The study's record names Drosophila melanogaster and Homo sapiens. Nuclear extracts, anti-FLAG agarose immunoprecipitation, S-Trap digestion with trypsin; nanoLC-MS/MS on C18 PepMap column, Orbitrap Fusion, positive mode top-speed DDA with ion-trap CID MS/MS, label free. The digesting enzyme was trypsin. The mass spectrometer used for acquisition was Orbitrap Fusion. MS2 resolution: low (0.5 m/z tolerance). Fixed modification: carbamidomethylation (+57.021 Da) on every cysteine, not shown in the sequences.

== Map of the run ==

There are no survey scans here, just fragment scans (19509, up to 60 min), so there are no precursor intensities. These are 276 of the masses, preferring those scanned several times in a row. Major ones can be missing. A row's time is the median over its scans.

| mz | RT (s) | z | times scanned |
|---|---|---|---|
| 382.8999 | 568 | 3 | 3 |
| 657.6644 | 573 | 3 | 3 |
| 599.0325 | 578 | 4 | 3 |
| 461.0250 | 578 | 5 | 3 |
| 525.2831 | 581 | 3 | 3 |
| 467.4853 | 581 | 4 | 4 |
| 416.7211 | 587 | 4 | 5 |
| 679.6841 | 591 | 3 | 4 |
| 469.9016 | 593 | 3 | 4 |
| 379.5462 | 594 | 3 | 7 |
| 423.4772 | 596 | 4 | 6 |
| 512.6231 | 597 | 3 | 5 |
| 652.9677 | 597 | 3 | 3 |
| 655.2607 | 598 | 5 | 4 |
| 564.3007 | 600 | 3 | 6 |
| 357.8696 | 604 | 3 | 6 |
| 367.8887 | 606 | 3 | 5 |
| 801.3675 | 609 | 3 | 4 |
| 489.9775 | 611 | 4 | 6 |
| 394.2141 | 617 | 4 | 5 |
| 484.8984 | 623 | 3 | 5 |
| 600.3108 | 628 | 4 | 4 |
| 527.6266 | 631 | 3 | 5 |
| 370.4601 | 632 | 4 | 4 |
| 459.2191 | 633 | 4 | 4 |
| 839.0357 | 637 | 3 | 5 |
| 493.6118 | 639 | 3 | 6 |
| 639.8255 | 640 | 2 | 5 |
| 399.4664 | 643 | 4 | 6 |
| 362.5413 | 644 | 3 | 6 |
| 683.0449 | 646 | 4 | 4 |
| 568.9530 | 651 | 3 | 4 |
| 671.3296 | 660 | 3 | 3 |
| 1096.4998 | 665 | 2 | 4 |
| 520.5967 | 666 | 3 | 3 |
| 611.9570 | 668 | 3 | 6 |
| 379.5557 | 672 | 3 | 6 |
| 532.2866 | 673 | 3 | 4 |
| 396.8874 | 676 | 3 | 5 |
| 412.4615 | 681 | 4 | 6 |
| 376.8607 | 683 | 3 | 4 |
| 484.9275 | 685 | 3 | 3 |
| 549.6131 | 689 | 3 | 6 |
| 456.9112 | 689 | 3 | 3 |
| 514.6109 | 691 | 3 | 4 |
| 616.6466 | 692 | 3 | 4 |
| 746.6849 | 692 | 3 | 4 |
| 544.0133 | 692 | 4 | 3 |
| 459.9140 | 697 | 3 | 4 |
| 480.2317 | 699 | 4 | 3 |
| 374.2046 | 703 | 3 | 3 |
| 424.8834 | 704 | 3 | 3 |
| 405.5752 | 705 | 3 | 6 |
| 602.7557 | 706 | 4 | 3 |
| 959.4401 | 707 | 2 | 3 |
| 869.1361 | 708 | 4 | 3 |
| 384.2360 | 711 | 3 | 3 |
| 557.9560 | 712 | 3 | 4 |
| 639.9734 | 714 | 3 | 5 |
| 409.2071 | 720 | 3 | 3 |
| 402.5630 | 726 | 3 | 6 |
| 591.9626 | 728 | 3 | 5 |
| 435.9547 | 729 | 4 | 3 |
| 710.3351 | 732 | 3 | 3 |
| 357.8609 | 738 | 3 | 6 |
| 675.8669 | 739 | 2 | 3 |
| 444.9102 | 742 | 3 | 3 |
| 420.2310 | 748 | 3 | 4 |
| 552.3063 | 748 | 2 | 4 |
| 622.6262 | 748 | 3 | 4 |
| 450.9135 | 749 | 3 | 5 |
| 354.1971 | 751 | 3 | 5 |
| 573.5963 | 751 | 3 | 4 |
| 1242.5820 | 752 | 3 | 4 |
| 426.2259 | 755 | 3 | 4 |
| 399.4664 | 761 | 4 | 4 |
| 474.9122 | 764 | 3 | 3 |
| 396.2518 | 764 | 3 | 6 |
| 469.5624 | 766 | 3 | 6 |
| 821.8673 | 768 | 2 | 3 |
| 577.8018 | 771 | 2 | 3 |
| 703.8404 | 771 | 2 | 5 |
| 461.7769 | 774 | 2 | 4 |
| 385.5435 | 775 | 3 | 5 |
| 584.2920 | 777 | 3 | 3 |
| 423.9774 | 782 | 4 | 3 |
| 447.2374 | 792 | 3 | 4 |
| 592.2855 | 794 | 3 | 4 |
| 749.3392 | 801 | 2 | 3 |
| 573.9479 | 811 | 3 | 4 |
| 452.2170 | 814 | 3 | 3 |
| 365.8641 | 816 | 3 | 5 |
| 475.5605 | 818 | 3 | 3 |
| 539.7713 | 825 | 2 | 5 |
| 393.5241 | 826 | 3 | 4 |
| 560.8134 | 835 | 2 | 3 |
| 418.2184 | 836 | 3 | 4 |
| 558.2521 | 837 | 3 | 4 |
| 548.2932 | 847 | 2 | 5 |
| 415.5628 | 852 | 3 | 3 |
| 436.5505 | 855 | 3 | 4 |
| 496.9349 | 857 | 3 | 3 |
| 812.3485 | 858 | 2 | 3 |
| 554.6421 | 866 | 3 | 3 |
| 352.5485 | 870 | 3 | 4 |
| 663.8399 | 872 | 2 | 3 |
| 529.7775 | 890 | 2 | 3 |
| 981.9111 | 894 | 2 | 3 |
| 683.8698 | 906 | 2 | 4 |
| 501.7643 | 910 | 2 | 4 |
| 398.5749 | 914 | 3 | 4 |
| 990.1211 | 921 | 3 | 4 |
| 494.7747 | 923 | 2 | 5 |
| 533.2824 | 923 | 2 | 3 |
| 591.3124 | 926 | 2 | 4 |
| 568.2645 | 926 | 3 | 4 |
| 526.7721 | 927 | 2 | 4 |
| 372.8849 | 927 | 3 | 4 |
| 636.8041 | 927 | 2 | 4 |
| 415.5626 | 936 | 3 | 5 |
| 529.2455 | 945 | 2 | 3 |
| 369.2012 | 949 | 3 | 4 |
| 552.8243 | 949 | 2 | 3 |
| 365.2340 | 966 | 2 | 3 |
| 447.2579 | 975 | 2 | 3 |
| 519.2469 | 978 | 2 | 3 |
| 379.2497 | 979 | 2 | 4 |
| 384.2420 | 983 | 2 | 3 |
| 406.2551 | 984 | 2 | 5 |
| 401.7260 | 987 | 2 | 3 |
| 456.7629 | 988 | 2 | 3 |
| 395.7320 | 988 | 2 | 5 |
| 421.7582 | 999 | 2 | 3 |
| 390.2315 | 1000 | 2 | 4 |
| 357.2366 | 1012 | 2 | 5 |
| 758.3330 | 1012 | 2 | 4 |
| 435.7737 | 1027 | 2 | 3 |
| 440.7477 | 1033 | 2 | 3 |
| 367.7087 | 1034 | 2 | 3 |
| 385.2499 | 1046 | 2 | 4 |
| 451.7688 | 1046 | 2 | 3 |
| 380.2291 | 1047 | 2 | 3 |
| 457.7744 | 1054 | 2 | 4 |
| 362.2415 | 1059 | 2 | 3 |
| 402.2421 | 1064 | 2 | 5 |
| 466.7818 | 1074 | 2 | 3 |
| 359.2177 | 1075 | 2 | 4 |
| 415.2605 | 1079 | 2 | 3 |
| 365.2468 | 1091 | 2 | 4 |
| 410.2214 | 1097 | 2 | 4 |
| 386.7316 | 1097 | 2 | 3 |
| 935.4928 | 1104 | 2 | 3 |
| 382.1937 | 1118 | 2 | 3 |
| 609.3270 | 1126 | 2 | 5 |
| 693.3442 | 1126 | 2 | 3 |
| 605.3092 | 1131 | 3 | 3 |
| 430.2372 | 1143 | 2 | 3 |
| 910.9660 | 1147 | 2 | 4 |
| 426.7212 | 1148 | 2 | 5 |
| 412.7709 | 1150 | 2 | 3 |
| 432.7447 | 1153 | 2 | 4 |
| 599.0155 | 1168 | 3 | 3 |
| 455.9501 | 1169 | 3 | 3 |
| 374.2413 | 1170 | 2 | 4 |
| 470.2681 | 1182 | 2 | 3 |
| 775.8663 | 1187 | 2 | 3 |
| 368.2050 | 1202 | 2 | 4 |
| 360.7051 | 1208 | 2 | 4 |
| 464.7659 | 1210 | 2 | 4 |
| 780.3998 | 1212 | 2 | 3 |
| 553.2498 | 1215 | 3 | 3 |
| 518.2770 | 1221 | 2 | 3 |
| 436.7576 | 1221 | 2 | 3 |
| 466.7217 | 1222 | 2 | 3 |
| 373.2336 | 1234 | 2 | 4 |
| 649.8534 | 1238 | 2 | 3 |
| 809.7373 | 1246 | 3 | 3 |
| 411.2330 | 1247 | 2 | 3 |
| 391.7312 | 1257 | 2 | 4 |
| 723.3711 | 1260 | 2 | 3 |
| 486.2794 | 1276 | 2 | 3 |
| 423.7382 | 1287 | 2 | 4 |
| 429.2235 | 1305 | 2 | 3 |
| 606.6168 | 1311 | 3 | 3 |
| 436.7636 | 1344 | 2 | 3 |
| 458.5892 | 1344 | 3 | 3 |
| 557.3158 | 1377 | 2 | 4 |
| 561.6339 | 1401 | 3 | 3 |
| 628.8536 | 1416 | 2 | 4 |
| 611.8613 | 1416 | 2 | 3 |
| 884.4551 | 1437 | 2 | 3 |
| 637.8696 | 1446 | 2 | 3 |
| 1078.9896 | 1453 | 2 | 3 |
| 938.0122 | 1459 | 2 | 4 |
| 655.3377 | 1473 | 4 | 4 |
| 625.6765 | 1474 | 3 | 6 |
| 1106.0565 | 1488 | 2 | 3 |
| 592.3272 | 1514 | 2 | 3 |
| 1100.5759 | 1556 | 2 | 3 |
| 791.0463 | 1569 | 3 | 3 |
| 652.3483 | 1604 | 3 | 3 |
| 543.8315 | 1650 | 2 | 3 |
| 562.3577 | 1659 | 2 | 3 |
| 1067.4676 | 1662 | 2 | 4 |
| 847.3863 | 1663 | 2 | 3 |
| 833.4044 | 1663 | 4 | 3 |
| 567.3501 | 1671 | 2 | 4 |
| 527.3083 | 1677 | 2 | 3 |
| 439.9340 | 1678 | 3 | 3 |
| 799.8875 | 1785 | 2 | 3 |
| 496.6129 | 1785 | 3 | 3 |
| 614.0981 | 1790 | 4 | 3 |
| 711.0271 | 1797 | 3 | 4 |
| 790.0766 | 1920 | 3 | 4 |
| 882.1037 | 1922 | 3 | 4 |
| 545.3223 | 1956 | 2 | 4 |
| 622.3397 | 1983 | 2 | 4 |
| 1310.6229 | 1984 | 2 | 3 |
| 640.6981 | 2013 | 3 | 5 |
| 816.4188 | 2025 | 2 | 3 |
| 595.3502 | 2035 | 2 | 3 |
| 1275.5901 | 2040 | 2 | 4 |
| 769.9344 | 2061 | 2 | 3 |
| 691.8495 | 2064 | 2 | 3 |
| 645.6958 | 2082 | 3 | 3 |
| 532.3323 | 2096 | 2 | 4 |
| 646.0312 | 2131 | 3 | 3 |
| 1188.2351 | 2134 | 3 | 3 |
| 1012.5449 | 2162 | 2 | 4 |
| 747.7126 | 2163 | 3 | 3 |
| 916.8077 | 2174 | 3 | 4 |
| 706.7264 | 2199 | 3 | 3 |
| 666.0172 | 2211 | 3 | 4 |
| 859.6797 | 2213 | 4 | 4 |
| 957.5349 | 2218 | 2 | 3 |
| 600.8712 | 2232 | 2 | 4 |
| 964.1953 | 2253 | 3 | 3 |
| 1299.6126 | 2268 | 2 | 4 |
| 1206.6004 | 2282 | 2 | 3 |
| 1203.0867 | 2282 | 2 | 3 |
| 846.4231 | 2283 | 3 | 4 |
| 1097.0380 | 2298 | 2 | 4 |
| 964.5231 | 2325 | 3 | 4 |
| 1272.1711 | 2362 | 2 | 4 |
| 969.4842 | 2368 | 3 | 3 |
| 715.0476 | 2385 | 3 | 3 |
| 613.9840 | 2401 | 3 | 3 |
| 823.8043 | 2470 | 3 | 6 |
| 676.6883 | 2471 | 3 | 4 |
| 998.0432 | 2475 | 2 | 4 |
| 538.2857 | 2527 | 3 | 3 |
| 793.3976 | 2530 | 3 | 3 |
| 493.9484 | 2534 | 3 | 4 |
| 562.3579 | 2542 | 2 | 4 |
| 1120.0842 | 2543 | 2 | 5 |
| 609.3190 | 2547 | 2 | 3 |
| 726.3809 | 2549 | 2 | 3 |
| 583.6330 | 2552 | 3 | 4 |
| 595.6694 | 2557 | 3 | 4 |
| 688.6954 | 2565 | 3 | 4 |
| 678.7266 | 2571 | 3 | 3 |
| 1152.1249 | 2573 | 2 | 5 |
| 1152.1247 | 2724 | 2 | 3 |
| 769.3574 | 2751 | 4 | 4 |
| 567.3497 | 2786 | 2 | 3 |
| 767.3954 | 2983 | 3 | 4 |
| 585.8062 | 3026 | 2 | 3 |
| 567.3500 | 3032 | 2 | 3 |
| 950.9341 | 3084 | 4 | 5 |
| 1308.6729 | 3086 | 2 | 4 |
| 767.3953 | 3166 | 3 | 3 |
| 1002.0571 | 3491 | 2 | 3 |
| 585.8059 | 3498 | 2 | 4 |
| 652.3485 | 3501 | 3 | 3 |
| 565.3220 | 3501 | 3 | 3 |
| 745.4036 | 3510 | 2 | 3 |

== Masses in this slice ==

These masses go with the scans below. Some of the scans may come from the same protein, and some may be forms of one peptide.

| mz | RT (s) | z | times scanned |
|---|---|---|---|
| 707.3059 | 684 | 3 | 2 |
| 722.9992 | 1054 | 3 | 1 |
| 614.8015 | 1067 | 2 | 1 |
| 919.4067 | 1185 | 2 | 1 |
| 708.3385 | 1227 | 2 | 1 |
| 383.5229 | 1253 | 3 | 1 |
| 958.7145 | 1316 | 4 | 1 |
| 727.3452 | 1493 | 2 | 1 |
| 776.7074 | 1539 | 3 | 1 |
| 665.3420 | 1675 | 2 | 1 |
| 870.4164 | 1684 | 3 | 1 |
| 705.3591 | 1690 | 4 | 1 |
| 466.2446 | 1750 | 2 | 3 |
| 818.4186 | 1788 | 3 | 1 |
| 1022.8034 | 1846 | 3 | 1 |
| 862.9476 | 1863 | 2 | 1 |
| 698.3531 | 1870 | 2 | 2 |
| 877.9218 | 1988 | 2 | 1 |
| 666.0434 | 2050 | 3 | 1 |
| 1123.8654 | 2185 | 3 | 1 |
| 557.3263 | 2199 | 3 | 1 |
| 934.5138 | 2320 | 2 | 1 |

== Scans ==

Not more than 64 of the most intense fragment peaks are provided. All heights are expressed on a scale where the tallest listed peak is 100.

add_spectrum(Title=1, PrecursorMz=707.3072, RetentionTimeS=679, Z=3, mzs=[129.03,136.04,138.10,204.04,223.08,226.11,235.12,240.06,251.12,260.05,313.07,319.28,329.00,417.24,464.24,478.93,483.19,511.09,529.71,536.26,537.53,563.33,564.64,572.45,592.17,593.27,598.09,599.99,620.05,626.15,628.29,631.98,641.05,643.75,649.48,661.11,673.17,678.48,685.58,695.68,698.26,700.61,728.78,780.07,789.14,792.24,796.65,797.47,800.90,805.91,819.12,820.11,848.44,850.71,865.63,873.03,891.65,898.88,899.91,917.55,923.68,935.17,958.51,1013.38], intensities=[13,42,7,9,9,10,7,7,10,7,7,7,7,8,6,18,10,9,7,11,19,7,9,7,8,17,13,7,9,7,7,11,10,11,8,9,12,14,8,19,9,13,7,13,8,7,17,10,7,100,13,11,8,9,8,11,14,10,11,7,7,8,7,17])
Interpretation: YSDGSPGTGIGN(+0.98)GHGGGSGSGANR - 0.95
From: Polycomb protein Su(z)12 (Su(z)12, Q9NJG9, Drosophila melanogaster)
Annotated peaks: 136.04 Y immonium, 223.08 a2, 251.12 b2, 417.24 y4, 478.93 y11 2+, 564.64 y13 2+, 593.27 y14 2+, 678.48 y16 2+, 728.78 y17 2+, 805.91 y19 2+, 819.12 y10, 1013.38 y12

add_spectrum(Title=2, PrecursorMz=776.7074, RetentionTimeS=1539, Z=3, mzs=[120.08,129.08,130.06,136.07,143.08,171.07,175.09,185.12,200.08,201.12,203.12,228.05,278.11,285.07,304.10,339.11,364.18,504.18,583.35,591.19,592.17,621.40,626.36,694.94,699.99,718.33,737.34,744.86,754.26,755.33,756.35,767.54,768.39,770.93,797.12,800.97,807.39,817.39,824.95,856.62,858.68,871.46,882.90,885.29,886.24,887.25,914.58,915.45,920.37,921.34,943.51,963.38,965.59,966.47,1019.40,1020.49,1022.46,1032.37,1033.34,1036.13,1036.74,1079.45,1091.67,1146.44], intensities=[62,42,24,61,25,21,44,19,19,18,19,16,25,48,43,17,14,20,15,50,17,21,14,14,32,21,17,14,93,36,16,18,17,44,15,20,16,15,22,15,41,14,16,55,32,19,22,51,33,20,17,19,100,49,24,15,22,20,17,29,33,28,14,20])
Interpretation: TTPEHIQIVYNFMYSNNTR - 0.99
From: Polycomb protein Su(z)12 (Su(z)12, Q9NJG9, Drosophila melanogaster)
Annotated peaks: 120.08 F immonium, 136.07 Y immonium, 175.09 y1, 203.12 b2, 504.18 y4, 591.19 y5, 592.17 y5 isotope, 754.26 y6, 755.33 y6 isotope, 770.93 prec-H2O 3+, 807.39 b7, 885.29 y7, 886.24 y7 isotope, 920.37 b8, 921.34 b8 isotope, 1019.40 b9, 1020.49 b9 isotope, 1032.37 y8, 1146.44 y9

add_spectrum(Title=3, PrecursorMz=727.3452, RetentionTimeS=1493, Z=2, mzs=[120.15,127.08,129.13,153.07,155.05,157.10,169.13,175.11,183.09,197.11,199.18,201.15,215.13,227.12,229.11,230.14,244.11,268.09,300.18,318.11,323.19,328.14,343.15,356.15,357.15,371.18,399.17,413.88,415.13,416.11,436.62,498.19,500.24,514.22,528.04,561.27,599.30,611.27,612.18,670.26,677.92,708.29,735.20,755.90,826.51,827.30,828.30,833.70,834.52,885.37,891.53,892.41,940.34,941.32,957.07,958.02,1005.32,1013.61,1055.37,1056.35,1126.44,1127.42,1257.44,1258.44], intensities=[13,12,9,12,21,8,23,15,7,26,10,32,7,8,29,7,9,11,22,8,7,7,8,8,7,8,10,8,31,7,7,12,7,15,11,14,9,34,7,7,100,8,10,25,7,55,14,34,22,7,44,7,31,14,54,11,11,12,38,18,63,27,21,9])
Interpretation: VPMADITDICYR - 0.99
From: LD24704p (Dmel\CG16903, Q9W526, Drosophila melanogaster)
Annotated peaks: 157.10 y1-H2O, 169.13 a2, 175.11 y1, 197.11 b2, 300.18 a3, 328.14 b3, 371.18 a4, 399.17 b4, 498.19 y3, 514.22 b5, 599.30 a6, 611.27 y4, 612.18 y4 isotope, 677.92 y11 2+, 708.29 y5-H2O, 827.30 y6, 828.30 y6 isotope, 940.34 y7, 941.32 y7 isotope, 1055.37 y8, 1056.35 y8 isotope, 1126.44 y9, 1127.42 y9 isotope, 1257.44 y10, 1258.44 y10 isotope

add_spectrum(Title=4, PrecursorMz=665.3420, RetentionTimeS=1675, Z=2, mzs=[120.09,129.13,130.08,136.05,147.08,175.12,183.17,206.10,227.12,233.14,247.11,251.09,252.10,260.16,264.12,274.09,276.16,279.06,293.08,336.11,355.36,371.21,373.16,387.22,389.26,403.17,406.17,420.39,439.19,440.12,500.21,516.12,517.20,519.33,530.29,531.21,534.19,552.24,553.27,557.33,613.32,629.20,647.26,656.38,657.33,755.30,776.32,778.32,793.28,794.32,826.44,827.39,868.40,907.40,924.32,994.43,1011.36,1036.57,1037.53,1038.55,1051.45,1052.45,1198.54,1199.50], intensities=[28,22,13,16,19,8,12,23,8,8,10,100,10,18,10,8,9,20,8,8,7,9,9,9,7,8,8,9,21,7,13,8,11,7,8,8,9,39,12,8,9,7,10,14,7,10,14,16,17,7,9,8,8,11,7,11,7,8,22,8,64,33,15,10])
Interpretation: MFGSELILYEK - 0.99
From: Polycomb protein Su(z)12 (Su(z)12, Q9NJG9, Drosophila melanogaster)
Annotated peaks: 120.09 F immonium, 129.13 y1-H2O, 136.05 Y immonium, 147.08 y1, 251.09 a2, 276.16 y2, 279.06 b2, 336.11 b3, 439.19 y3, 440.12 y3 isotope, 534.19 b5-H2O or y4-H2O, 552.24 y4, 553.27 y4 isotope, 647.26 b6-H2O, 656.38 prec-H2O 2+, 778.32 b7 or y6, 907.40 y7, 994.43 y8, 1036.57 b9-H2O, 1051.45 y9, 1052.45 y9 isotope, 1198.54 y10, 1199.50 y10 isotope

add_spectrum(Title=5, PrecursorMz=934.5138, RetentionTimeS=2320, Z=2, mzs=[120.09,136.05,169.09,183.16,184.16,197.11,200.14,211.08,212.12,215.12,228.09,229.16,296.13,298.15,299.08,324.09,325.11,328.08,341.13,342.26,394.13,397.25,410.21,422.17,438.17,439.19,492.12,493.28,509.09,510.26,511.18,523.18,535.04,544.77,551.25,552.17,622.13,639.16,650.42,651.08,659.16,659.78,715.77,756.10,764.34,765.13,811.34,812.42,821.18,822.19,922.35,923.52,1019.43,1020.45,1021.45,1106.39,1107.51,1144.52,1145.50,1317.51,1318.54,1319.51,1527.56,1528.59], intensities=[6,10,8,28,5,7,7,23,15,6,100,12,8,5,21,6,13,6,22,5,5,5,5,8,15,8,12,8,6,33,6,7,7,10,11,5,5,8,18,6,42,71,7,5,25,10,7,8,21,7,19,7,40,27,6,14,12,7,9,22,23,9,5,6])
Interpretation: LNIPLPNSPPWFGIFR - 0.99
From: LD24704p (Dmel\CG16903, Q9W526, Drosophila melanogaster)
Annotated peaks: 120.09 F immonium, 200.14 a2, 211.08 b2-NH3, 228.09 b2, 324.09 b3-NH3, 341.13 b3, 410.21 a4, 438.17 b4, 492.12 y4, 510.26 y8 2+, 523.18 a5, 544.77 y9-H2O 2+, 551.25 b5, 552.17 b5 isotope, 639.16 y5, 650.42 y11-H2O 2+, 659.78 y11 2+, 715.77 y12 2+, 764.34 y13 2+, 821.18 y14 2+, 922.35 y7, 923.52 y7 isotope, 1019.43 y8, 1020.45 y8 isotope, 1106.39 y9, 1107.51 y9 isotope, 1317.51 y11, 1528.59 b14-H2O

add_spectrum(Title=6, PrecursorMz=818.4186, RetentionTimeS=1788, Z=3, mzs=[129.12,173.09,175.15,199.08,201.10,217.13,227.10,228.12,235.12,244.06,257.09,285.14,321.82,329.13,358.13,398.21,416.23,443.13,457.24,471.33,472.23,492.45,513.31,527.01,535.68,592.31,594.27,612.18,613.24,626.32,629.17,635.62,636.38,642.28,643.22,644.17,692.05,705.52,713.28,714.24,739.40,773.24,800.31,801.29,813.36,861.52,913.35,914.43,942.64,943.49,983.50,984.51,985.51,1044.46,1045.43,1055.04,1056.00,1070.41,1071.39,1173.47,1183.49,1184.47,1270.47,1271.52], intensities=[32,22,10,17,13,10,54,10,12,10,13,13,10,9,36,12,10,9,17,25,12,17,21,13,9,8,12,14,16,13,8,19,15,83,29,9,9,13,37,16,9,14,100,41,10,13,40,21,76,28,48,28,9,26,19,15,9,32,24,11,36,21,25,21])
Interpretation: FHLTLSNEQLPEMISAPELQR - 0.99
From: Polycomb protein Su(z)12 (Su(z)12, Q9NJG9, Drosophila melanogaster)
Annotated peaks: 175.15 y1, 257.09 a2, 285.14 b2 or y2-H2O, 321.82 y5 2+, 398.21 b3 or y3-H2O, 416.23 y3, 457.24 y8 2+, 535.68 b9 2+, 592.31 b10 2+, 594.27 b5-H2O, 612.18 b5, 635.62 y11 2+, 642.28 y5, 643.22 y5 isotope, 705.52 b12 2+, 713.28 y6, 714.24 y6 isotope, 800.31 y7, 801.29 y7 isotope, 813.36 b7, 913.35 y8, 914.43 y8 isotope, 1044.46 y9, 1045.43 y9 isotope, 1070.41 b9, 1071.39 b9 isotope, 1173.47 y10, 1183.49 b10, 1184.47 b10 isotope, 1270.47 y11, 1271.52 y11 isotope

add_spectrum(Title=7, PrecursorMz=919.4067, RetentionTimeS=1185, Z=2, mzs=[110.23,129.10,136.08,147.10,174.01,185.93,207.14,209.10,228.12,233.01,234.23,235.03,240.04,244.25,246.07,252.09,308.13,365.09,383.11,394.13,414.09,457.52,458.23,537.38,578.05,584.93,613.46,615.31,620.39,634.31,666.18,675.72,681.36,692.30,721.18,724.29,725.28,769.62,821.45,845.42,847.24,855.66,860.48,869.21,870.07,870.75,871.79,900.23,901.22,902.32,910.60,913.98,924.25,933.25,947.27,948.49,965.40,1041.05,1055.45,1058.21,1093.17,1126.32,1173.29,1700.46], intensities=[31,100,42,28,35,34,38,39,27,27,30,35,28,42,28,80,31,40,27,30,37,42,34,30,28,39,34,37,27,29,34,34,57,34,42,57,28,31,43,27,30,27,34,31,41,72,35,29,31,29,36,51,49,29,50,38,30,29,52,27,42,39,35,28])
Interpretation: HNMETVAMSCVCLASK - 0.99
From: LD24704p (Dmel\CG16903, Q9W526, Drosophila melanogaster)
Annotated peaks: 147.10 y1, 234.23 y2, 235.03 b2-NH3, 252.09 b2, 365.09 b3-H2O, 383.11 b3, 578.05 y5, 613.46 y11 2+, 910.60 prec-H2O 2+, 924.25 y8, 1055.45 y9, 1126.32 y10, 1700.46 y15

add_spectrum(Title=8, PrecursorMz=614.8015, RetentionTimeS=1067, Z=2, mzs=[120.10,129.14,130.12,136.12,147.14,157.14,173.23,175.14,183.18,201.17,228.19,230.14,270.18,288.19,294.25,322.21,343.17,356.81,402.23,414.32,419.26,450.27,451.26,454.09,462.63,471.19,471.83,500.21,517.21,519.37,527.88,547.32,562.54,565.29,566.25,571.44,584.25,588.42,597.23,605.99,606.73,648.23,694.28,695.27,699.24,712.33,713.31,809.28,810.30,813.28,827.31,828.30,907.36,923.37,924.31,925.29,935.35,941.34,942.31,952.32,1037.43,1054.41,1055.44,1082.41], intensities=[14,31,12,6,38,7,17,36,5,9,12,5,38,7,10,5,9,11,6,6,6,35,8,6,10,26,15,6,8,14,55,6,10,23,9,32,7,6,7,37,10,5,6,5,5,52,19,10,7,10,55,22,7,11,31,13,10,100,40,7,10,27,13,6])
Interpretation: SSLNDFDRFK - 0.99
From: Large ribosomal subunit protein eL14 (RpL14, P55841, Drosophila melanogaster)
Annotated peaks: 120.10 F immonium, 129.14 y1-H2O, 147.14 y1 or a2, 157.14 b2-H2O, 175.14 b2, 270.18 b3-H2O, 288.19 b3, 294.25 y2, 356.81 y5 2+, 402.23 b4, 414.32 y6 2+, 450.27 y3, 451.26 y3 isotope, 471.19 y7 2+, 500.21 b5-NH3, 517.21 b5, 527.88 y8 2+, 547.32 y4-H2O, 565.29 y4, 566.25 y4 isotope, 571.44 y9 2+, 605.99 prec-H2O 2+, 694.28 y5-H2O, 712.33 y5, 713.31 y5 isotope, 809.28 y6-H2O, 827.31 y6, 828.30 y6 isotope, 907.36 a8, 923.37 y7-H2O, 935.35 b8, 941.34 y7, 942.31 y7 isotope, 1037.43 y8-NH3, 1054.41 y8, 1055.44 y8 isotope, 1082.41 b9

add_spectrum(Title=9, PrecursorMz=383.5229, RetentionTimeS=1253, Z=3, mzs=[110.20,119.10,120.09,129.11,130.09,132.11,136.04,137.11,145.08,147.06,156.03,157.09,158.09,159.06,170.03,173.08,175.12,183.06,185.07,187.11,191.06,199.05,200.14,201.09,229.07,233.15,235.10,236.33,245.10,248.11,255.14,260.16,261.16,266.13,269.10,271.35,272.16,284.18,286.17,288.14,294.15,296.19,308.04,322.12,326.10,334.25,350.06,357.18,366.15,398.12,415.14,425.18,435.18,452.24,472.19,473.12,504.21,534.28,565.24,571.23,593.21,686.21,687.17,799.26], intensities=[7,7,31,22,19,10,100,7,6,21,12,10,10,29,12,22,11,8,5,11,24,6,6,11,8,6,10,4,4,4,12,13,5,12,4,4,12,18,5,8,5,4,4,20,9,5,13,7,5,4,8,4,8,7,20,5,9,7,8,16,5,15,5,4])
Interpretation: YWLDVGMHK - 0.99
From: Polycomb protein Su(z)12 (Su(z)12, Q9NJG9, Drosophila melanogaster)
Annotated peaks: 129.11 y1-H2O, 136.04 Y immonium, 147.06 y1, 159.06 W immonium, 191.06 y5 3+, 266.13 y2-H2O, 284.18 y2, 286.17 y5 2+, 322.12 a2, 350.06 b2, 398.12 y3-NH3, 415.14 y3, 435.18 a3, 472.19 y4, 473.12 y4 isotope, 571.23 y5, 686.21 y6, 687.17 y6 isotope

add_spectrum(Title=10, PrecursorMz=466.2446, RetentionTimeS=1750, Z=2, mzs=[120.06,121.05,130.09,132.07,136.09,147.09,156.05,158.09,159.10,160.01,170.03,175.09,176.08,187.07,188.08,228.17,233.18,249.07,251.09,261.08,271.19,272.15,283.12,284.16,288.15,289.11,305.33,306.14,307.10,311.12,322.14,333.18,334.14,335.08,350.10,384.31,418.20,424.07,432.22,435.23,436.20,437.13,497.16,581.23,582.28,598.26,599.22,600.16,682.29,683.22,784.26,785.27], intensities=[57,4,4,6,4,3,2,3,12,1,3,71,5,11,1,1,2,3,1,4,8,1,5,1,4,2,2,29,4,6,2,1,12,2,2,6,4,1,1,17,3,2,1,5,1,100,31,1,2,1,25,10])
Interpretation: none found

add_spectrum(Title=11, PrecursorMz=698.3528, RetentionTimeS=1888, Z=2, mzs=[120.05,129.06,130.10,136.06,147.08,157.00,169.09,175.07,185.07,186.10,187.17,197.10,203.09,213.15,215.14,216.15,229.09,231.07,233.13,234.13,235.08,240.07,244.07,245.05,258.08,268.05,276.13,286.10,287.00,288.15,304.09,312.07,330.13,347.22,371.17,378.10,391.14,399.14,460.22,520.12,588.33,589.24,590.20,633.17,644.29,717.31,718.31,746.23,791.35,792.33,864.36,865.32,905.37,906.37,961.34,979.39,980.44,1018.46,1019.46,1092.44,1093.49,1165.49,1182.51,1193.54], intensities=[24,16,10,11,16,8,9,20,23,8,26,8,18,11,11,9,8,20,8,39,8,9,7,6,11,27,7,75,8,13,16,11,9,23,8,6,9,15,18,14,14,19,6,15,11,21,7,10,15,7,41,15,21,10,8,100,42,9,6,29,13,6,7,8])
Interpretation: DSTLDFQELLSK - 0.99
From: Polycomb protein Su(z)12 (Su(z)12, Q9NJG9, Drosophila melanogaster)
Annotated peaks: 120.05 F immonium, 129.06 y1-H2O, 147.08 y1, 175.07 a2, 185.07 b2-H2O, 203.09 b2, 234.13 y2, 276.13 a3, 286.10 b3-H2O, 304.09 b3, 330.13 y3-NH3, 347.22 y3, 399.14 b4-H2O, 460.22 y4, 589.24 y5, 590.20 y5 isotope, 717.31 y6, 718.31 y6 isotope, 864.36 y7, 865.32 y7 isotope, 961.34 y8-H2O, 979.39 y8, 980.44 y8 isotope, 1092.44 y9, 1093.49 y9 isotope, 1193.54 y10

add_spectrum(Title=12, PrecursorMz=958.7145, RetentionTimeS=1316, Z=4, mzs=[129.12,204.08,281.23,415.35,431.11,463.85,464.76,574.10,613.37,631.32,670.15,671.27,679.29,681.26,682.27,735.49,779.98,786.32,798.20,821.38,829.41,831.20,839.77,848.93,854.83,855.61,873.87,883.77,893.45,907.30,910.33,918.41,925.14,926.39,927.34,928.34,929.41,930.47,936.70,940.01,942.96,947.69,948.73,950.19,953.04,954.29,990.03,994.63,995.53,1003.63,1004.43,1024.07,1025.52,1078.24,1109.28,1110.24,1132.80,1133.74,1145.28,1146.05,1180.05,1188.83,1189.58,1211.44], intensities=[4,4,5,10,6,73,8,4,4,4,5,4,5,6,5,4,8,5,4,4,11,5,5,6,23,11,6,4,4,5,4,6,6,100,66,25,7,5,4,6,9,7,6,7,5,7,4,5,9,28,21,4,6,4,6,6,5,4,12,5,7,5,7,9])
Interpretation: EKDSNPDGSAAN(+0.98)GIIGLTHGAPDASNAGSTVPPTAEGQVK - 0.65; or EKDSNPDGSAANGIIGLTHGAPDASNAGSTVPPTAEGQVK isolated at M+1 - 0.10; or EKDSNPDGSAANGIIGLTHGAPDASN(+0.98)AGSTVPPTAEGQVK - 0.05; or other - 0.20
From: Polycomb protein Su(z)12 (Su(z)12, Q9NJG9, Drosophila melanogaster)
Annotated peaks (best match): 415.35 y8 2+, 431.11 y4, 463.85 y9 2+, 574.10 b5, 631.32 y6, 786.32 b7, 829.41 y8, 854.83 b27 3+, 926.39 y9, 927.34 y9 isotope, 1003.63 b21 2+, 1025.52 y10, 1145.28 b24 2+

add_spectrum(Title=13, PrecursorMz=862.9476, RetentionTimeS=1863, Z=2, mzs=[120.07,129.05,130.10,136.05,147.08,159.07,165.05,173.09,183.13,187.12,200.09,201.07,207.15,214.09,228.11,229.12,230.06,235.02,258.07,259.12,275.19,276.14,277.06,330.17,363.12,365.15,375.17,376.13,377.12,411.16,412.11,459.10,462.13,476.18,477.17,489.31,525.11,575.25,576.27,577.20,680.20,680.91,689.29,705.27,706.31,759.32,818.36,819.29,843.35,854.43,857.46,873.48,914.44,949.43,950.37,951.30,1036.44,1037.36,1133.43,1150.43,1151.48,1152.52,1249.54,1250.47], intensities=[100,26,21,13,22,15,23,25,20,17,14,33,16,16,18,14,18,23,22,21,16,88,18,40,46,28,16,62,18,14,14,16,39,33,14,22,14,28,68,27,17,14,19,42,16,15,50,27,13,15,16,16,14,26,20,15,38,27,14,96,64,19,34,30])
Interpretation: ISFQVNSMLESITQK - 0.99
From: Polycomb protein Su(z)12 (Su(z)12, Q9NJG9, Drosophila melanogaster)
Annotated peaks: 120.07 F immonium, 129.05 y1-H2O, 147.08 y1, 173.09 a2, 183.13 b2-H2O, 201.07 b2, 258.07 y2-NH3, 275.19 y2, 330.17 b3-H2O, 376.13 y3, 377.12 y3 isotope, 459.10 b4-NH3, 476.18 b4, 477.17 b4 isotope, 489.31 y4, 575.25 b5, 576.27 y5, 577.20 y5 isotope, 689.29 b6, 705.27 y6, 706.31 y6 isotope, 759.32 b7-NH3, 818.36 y7, 819.29 y7 isotope, 949.43 y8, 950.37 y8 isotope, 1036.44 y9, 1037.36 y9 isotope, 1133.43 y10-NH3, 1150.43 y10, 1151.48 y10 isotope, 1249.54 y11, 1250.47 y11 isotope

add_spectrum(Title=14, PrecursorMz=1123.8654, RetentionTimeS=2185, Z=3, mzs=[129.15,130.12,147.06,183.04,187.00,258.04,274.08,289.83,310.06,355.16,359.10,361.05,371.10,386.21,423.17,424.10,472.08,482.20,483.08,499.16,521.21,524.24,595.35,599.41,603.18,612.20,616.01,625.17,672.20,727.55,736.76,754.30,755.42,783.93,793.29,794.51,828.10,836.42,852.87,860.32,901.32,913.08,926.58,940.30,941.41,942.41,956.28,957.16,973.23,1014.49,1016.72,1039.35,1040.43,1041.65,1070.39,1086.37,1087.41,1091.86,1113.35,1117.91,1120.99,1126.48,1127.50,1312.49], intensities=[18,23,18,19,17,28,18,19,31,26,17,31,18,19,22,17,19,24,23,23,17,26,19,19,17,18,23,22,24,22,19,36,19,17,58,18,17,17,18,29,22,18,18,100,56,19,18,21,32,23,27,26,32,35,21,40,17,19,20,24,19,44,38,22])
Interpretation: LDNESGEDLLQEQLLCEAGESVSVETTLYK - 0.99
From: Polycomb protein Su(z)12 (Su(z)12, Q9NJG9, Drosophila melanogaster)
Annotated peaks: 147.06 y1, 310.06 y2, 423.17 y3, 472.08 b4, 524.24 y4, 616.01 b6, 625.17 y5, 754.30 y6, 755.42 y6 isotope, 860.32 b8, 940.30 y8, 941.41 y8 isotope, 956.28 b9-NH3, 973.23 b9, 1014.49 y18 2+, 1039.35 y9, 1086.37 b10, 1087.41 b10 isotope, 1113.35 b20-H2O 2+, 1117.91 prec-H2O 3+, 1126.48 y10, 1127.50 y10 isotope, 1312.49 y12

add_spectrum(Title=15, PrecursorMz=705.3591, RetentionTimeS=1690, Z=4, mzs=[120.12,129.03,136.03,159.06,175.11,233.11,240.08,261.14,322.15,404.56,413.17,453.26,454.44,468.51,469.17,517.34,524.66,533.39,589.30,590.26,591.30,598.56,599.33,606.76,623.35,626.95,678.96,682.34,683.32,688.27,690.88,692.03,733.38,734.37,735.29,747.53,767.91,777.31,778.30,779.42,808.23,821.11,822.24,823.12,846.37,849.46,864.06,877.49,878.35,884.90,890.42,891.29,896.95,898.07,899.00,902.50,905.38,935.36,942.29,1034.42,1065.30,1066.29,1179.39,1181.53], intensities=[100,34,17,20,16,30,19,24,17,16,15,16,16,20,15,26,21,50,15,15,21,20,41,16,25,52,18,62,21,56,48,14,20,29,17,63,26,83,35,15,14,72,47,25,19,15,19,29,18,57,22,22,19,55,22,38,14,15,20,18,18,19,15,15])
Interpretation: LN(+0.98)GHQQEQELFLQAFEKPTQIYR - 0.90
From: Polycomb protein Su(z)12 (Su(z)12, Q9NJG9, Drosophila melanogaster)
Annotated peaks: 120.12 F immonium, 136.03 Y immonium, 175.11 y1, 453.26 y7 2+, 533.39 b9 2+, 591.30 y9 2+, 626.95 y10 2+, 690.88 y11 2+, 747.53 y12 2+, 777.31 y6, 778.30 y6 isotope, 808.23 b7, 821.11 y13 2+, 877.49 y14 2+, 902.50 y22 3+, 905.38 y7, 942.29 y15 2+, 1034.42 y8, 1065.30 b9, 1181.53 y9

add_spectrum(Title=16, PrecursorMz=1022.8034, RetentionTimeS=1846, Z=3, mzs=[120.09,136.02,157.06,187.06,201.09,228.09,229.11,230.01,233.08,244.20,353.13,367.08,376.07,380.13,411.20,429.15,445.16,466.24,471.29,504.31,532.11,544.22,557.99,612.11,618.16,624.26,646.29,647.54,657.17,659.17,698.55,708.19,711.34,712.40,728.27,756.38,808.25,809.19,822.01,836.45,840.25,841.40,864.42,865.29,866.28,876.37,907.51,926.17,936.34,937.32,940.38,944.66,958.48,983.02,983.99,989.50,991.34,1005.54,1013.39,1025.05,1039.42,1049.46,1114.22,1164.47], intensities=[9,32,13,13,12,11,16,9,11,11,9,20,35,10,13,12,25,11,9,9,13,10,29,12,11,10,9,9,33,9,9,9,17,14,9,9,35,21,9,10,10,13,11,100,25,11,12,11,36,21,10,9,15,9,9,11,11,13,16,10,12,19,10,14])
Interpretation: IDVTINDAYDGSYAGSPYDLAGPSGSSFAR - 0.90
From: Polycomb protein Su(z)12 (Su(z)12, Q9NJG9, Drosophila melanogaster)
Annotated peaks: 120.09 F immonium, 136.02 Y immonium, 157.06 y1-H2O, 201.09 a2, 228.09 y2-H2O, 229.11 b2, 376.07 y3-NH3, 411.20 b4-H2O, 429.15 b4, 624.26 y6, 711.34 y7, 756.38 y15 2+, 808.25 y8, 809.19 y8 isotope, 822.01 b16 2+, 865.29 y9, 866.28 y9 isotope, 936.34 y10, 937.32 y10 isotope, 1005.54 b9, 1049.46 y11, 1164.47 y12

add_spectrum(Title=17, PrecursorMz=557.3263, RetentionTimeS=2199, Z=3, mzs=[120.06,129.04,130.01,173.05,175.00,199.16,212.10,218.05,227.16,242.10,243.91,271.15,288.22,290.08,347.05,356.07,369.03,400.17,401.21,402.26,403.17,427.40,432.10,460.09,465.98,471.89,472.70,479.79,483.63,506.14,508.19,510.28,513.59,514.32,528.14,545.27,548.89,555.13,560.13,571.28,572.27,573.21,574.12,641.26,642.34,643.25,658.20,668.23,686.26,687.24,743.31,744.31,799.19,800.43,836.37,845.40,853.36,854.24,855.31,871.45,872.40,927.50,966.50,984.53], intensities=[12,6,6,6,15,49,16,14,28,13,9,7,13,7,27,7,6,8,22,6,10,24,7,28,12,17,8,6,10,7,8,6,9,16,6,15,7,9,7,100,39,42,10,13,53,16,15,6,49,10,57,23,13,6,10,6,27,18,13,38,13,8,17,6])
Interpretation: ILGCELIQTAGILLR - 0.99
From: LD24704p (Dmel\CG16903, Q9W526, Drosophila melanogaster)
Annotated peaks: 175.00 y1, 199.16 a2, 227.16 b2, 271.15 y2-NH3, 288.22 y2, 400.17 b7 2+, 401.21 y3, 402.26 y3 isotope, 514.32 y4, 555.13 b5-H2O, 571.28 y5, 572.27 y5 isotope, 573.21 b5, 574.12 b5 isotope, 642.34 y6, 643.25 y6 isotope, 668.23 b6-H2O, 686.26 b6, 687.24 b6 isotope, 743.31 y7, 744.31 y7 isotope, 871.45 y8, 872.40 y8 isotope, 927.50 b8, 966.50 y9-H2O, 984.53 y9

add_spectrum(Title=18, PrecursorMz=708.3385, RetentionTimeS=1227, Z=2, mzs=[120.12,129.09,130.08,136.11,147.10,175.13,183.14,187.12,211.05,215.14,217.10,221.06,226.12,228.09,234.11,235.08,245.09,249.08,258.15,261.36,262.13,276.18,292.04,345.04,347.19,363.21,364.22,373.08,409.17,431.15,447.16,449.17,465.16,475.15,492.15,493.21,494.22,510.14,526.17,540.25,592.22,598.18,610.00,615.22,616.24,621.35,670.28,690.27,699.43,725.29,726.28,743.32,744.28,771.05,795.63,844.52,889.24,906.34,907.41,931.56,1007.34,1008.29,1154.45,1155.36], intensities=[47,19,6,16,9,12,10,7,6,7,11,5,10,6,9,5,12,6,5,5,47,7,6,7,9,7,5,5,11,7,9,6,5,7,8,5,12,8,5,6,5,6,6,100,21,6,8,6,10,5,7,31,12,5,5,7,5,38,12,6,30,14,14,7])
Interpretation: FNFTYQPAGSGAR - 0.99
From: Polycomb protein Su(z)12 (Su(z)12, Q9NJG9, Drosophila melanogaster)
Annotated peaks: 136.11 Y immonium, 175.13 y1, 228.09 y2-H2O, 234.11 a2, 245.09 b2-NH3, 262.13 b2, 373.08 y4-NH3, 409.17 b3, 447.16 y5, 492.15 b4-H2O, 510.14 b4, 598.18 y7-NH3, 615.22 y7, 616.24 y7 isotope, 699.43 prec-H2O 2+, 725.29 y8-H2O, 726.28 y8-NH3, 743.32 y8, 744.28 y8 isotope, 906.34 y9, 907.41 y9 isotope, 1007.34 y10, 1008.29 y10 isotope, 1154.45 y11, 1155.36 y11 isotope

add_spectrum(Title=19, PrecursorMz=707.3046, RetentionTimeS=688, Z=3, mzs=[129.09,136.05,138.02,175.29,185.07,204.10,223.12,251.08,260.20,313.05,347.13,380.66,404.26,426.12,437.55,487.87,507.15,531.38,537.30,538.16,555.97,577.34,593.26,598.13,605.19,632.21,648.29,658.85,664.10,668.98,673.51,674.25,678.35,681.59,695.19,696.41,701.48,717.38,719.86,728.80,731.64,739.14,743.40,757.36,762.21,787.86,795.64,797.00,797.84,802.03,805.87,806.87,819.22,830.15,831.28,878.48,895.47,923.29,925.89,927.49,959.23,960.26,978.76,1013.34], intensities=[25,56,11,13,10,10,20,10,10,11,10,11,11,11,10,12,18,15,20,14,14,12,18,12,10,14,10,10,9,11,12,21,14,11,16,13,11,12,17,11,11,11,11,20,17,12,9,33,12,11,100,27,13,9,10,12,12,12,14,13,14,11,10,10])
The same precursor as scan 1 and at about the same time. Recurring here: that scan's b2, y10, y12, y14 2+, y16 2+, y17 2+ and y19 2+.
Interpretation: YSDGSPGTGIGN(+0.98)GHGGGSGSGANR - 0.95
From: Polycomb protein Su(z)12 (Su(z)12, Q9NJG9, Drosophila melanogaster)
Annotated peaks: 136.05 Y immonium, 251.08 b2, 507.15 y12 2+, 593.26 y14 2+, 648.29 y7, 664.10 b7, 678.35 y16 2+, 701.48 prec-H2O 3+, 728.80 y17 2+, 757.36 y18 2+, 762.21 y9, 797.00 y19-H2O 2+, 805.87 y19 2+, 819.22 y10, 978.76 y23 2+, 1013.34 y12

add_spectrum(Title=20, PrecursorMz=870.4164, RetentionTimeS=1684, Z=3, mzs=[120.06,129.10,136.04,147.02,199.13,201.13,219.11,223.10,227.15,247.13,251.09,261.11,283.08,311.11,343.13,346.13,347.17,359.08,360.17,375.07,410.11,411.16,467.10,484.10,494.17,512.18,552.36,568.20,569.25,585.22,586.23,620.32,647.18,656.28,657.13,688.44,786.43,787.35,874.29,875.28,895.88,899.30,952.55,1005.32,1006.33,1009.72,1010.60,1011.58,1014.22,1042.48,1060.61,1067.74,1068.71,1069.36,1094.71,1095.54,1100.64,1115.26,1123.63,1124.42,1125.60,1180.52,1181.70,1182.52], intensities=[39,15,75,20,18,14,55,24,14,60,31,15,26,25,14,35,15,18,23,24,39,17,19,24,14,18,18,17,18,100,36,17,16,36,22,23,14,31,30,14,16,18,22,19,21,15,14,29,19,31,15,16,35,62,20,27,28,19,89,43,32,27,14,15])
Interpretation: YSIGGLDLNRGDDVEMSMAPLNNK - 0.99
From: LD25519p (CG18259, A9UN96, Drosophila melanogaster)
Annotated peaks: 129.10 y1-H2O, 136.04 Y immonium, 147.02 y1, 223.10 a2, 251.09 b2, 261.11 y2, 346.13 b3-H2O, 375.07 y3, 568.20 y5-NH3 or y10 2+, 585.22 y5, 586.23 y5 isotope, 656.28 y6, 787.35 y7, 874.29 y8, 875.28 y8 isotope, 895.88 y16 2+, 952.55 y17 2+, 1005.32 y9, 1123.63 y21 2+, 1180.52 y22 2+

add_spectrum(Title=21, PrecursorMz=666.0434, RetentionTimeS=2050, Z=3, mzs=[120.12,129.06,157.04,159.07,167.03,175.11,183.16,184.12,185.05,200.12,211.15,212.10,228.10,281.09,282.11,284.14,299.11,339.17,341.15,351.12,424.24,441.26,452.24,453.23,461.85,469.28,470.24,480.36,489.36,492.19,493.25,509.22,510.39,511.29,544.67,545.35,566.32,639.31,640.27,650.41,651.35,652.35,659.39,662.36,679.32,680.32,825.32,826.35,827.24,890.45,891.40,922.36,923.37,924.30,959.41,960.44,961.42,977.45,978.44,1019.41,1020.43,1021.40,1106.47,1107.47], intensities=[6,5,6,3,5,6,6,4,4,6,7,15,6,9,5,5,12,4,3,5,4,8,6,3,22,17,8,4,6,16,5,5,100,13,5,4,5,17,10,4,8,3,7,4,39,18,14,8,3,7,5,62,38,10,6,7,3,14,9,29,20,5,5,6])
Relative to scan 5, the neutral mass is about 128.10 Da heavier. The peaks in common include that scan's y4, y5, y7, y8, y8 2+, y9 and y11 2+. Shifted by that mass: that scan's b3 to 469.28 (b4 here), b4 to 566.32 (b5 here).
Interpretation: KLNIPLPNSPPWFGIFR - 0.99
From: LD24704p (Dmel\CG16903, Q9W526, Drosophila melanogaster)
Annotated peaks: 157.04 y1-H2O, 159.07 W immonium, 175.11 y1, 339.17 b3-NH3, 452.24 b4-NH3, 461.85 y7 2+, 469.28 b4, 489.36 b9 2+, 492.19 y4, 493.25 y4 isotope, 510.39 y8 2+, 566.32 b5, 639.31 y5, 651.35 a6, 659.39 y11 2+, 662.36 b6-NH3, 679.32 b6 or b12 2+, 825.32 y6, 826.35 y6 isotope, 890.45 b8, 891.40 b8 isotope, 922.36 y7, 923.37 y7 isotope, 960.44 b9-NH3, 961.42 b9-NH3 isotope, 977.45 b9, 978.44 b9 isotope, 1019.41 y8, 1020.43 y8 isotope, 1106.47 y9

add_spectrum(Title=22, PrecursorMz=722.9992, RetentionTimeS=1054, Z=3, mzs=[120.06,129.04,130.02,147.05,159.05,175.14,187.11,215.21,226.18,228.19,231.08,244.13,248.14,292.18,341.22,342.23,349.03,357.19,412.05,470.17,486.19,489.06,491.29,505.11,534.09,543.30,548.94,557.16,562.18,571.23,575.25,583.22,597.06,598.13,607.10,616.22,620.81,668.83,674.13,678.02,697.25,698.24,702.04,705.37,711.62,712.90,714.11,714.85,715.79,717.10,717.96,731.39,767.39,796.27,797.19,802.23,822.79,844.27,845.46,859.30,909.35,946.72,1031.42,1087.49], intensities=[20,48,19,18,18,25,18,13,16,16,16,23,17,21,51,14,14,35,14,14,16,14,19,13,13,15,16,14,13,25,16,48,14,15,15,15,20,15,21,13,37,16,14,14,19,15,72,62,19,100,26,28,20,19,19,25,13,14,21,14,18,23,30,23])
Interpretation: QFDDQPMHCVLVNPHSSR - 0.99
From: LD25519p (CG18259, A9UN96, Drosophila melanogaster)
Annotated peaks: 120.06 F immonium, 175.14 y1, 248.14 a2, 292.18 y5 2+, 349.03 y3, 486.19 y4, 489.06 b4-NH3, 505.11 y9 2+, 583.22 y5, 616.22 b5-H2O, 697.25 y6, 698.24 y6 isotope, 717.10 prec-H2O 3+, 731.39 b6, 767.39 y13 2+, 796.27 y7, 844.27 b7-H2O, 909.35 y8, 946.72 y16 2+

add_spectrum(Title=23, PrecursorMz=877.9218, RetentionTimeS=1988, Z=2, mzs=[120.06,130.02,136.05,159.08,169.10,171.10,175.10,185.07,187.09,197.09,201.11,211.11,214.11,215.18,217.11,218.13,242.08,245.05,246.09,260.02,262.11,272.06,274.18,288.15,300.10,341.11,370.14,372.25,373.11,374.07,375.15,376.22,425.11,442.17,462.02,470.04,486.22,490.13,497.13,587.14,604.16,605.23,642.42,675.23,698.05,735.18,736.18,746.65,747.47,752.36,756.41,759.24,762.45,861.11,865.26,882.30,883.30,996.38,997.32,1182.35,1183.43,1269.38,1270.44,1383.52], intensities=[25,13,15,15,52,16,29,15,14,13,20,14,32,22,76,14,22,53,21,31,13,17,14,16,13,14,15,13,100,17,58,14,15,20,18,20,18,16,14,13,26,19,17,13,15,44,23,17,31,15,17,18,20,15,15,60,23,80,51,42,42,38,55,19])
Interpretation: LMQLSWNFMNDSLR - 0.99
From: LD24704p (Dmel\CG16903, Q9W526, Drosophila melanogaster)
Annotated peaks: 120.06 F immonium, 159.08 W immonium, 175.10 y1, 217.11 a2, 245.05 b2, 288.15 y2, 373.11 b3, 374.07 b3 isotope, 375.15 y3, 376.22 y3 isotope, 486.22 b4, 490.13 y4, 587.14 y5-NH3, 604.16 y5, 735.18 y6, 736.18 y6 isotope, 759.24 b6, 865.26 y7-NH3, 882.30 y7, 883.30 y7 isotope, 996.38 y8, 997.32 y8 isotope, 1182.35 y9, 1269.38 y10

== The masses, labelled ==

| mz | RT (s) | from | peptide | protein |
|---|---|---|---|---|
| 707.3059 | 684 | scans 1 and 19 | YSDGSPGTGIGN(+0.98)GHGGGSGSGANR | Su(z)12 |
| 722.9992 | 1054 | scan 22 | QFDDQPMHCVLVNPHSSR | LD25519p (A9UN96) |
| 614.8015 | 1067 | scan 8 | SSLNDFDRFK | RpL14 |
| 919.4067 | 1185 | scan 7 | HNMETVAMSCVCLASK | LD24704p (Q9W526) |
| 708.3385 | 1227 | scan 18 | FNFTYQPAGSGAR | Su(z)12 |
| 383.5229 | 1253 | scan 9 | YWLDVGMHK | Su(z)12 |
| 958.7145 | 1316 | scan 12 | EKDSNPDGSAAN(+0.98)GIIGLTHGAPDASNAGSTVPPTAEGQVK (modification uncertain) | Su(z)12 |
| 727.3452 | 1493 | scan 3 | VPMADITDICYR | LD24704p (Q9W526) |
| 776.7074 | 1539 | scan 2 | TTPEHIQIVYNFMYSNNTR | Su(z)12 |
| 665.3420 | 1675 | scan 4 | MFGSELILYEK | Su(z)12 |
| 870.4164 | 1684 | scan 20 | YSIGGLDLNRGDDVEMSMAPLNNK | LD25519p (A9UN96) |
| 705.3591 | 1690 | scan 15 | LN(+0.98)GHQQEQELFLQAFEKPTQIYR | Su(z)12 |
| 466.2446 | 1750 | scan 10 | unassigned | - |
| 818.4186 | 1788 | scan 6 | FHLTLSNEQLPEMISAPELQR | Su(z)12 |
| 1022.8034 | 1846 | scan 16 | IDVTINDAYDGSYAGSPYDLAGPSGSSFAR | Su(z)12 |
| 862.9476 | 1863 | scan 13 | ISFQVNSMLESITQK | Su(z)12 |
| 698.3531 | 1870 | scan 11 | DSTLDFQELLSK | Su(z)12 |
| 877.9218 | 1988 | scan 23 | LMQLSWNFMNDSLR | LD24704p (Q9W526) |
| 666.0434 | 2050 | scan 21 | KLNIPLPNSPPWFGIFR | LD24704p (Q9W526) |
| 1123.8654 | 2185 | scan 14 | LDNESGEDLLQEQLLCEAGESVSVETTLYK | Su(z)12 |
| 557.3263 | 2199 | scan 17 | ILGCELIQTAGILLR | LD24704p (Q9W526) |
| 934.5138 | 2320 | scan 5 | LNIPLPNSPPWFGIFR | LD24704p (Q9W526) |

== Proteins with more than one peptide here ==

- Scans 1, 2, 4, 6, 9, 11, 12, 13, 14, 15, 16, 18 and 19: 12 peptides of Polycomb protein Su(z)12 (Su(z)12, Q9NJG9, Drosophila melanogaster). These scans cover residues 8-70, 102-116, 140-169, 177-188, 256-266, 323-343, 384-402, 437-479, 669-677 and 815-838 of its 900 residues.
- Scans 3, 5, 7, 17, 21 and 23: 6 peptides of LD24704p (Dmel\CG16903, Q9W526, Drosophila melanogaster). These scans cover residues 116-130, 155-170, 252-265 and 288-316 of its 560 residues.
- Scans 20 and 22: 2 peptides of LD25519p (CG18259, A9UN96, Drosophila melanogaster). These scans cover residues 219-242 and 424-441 of its 474 residues.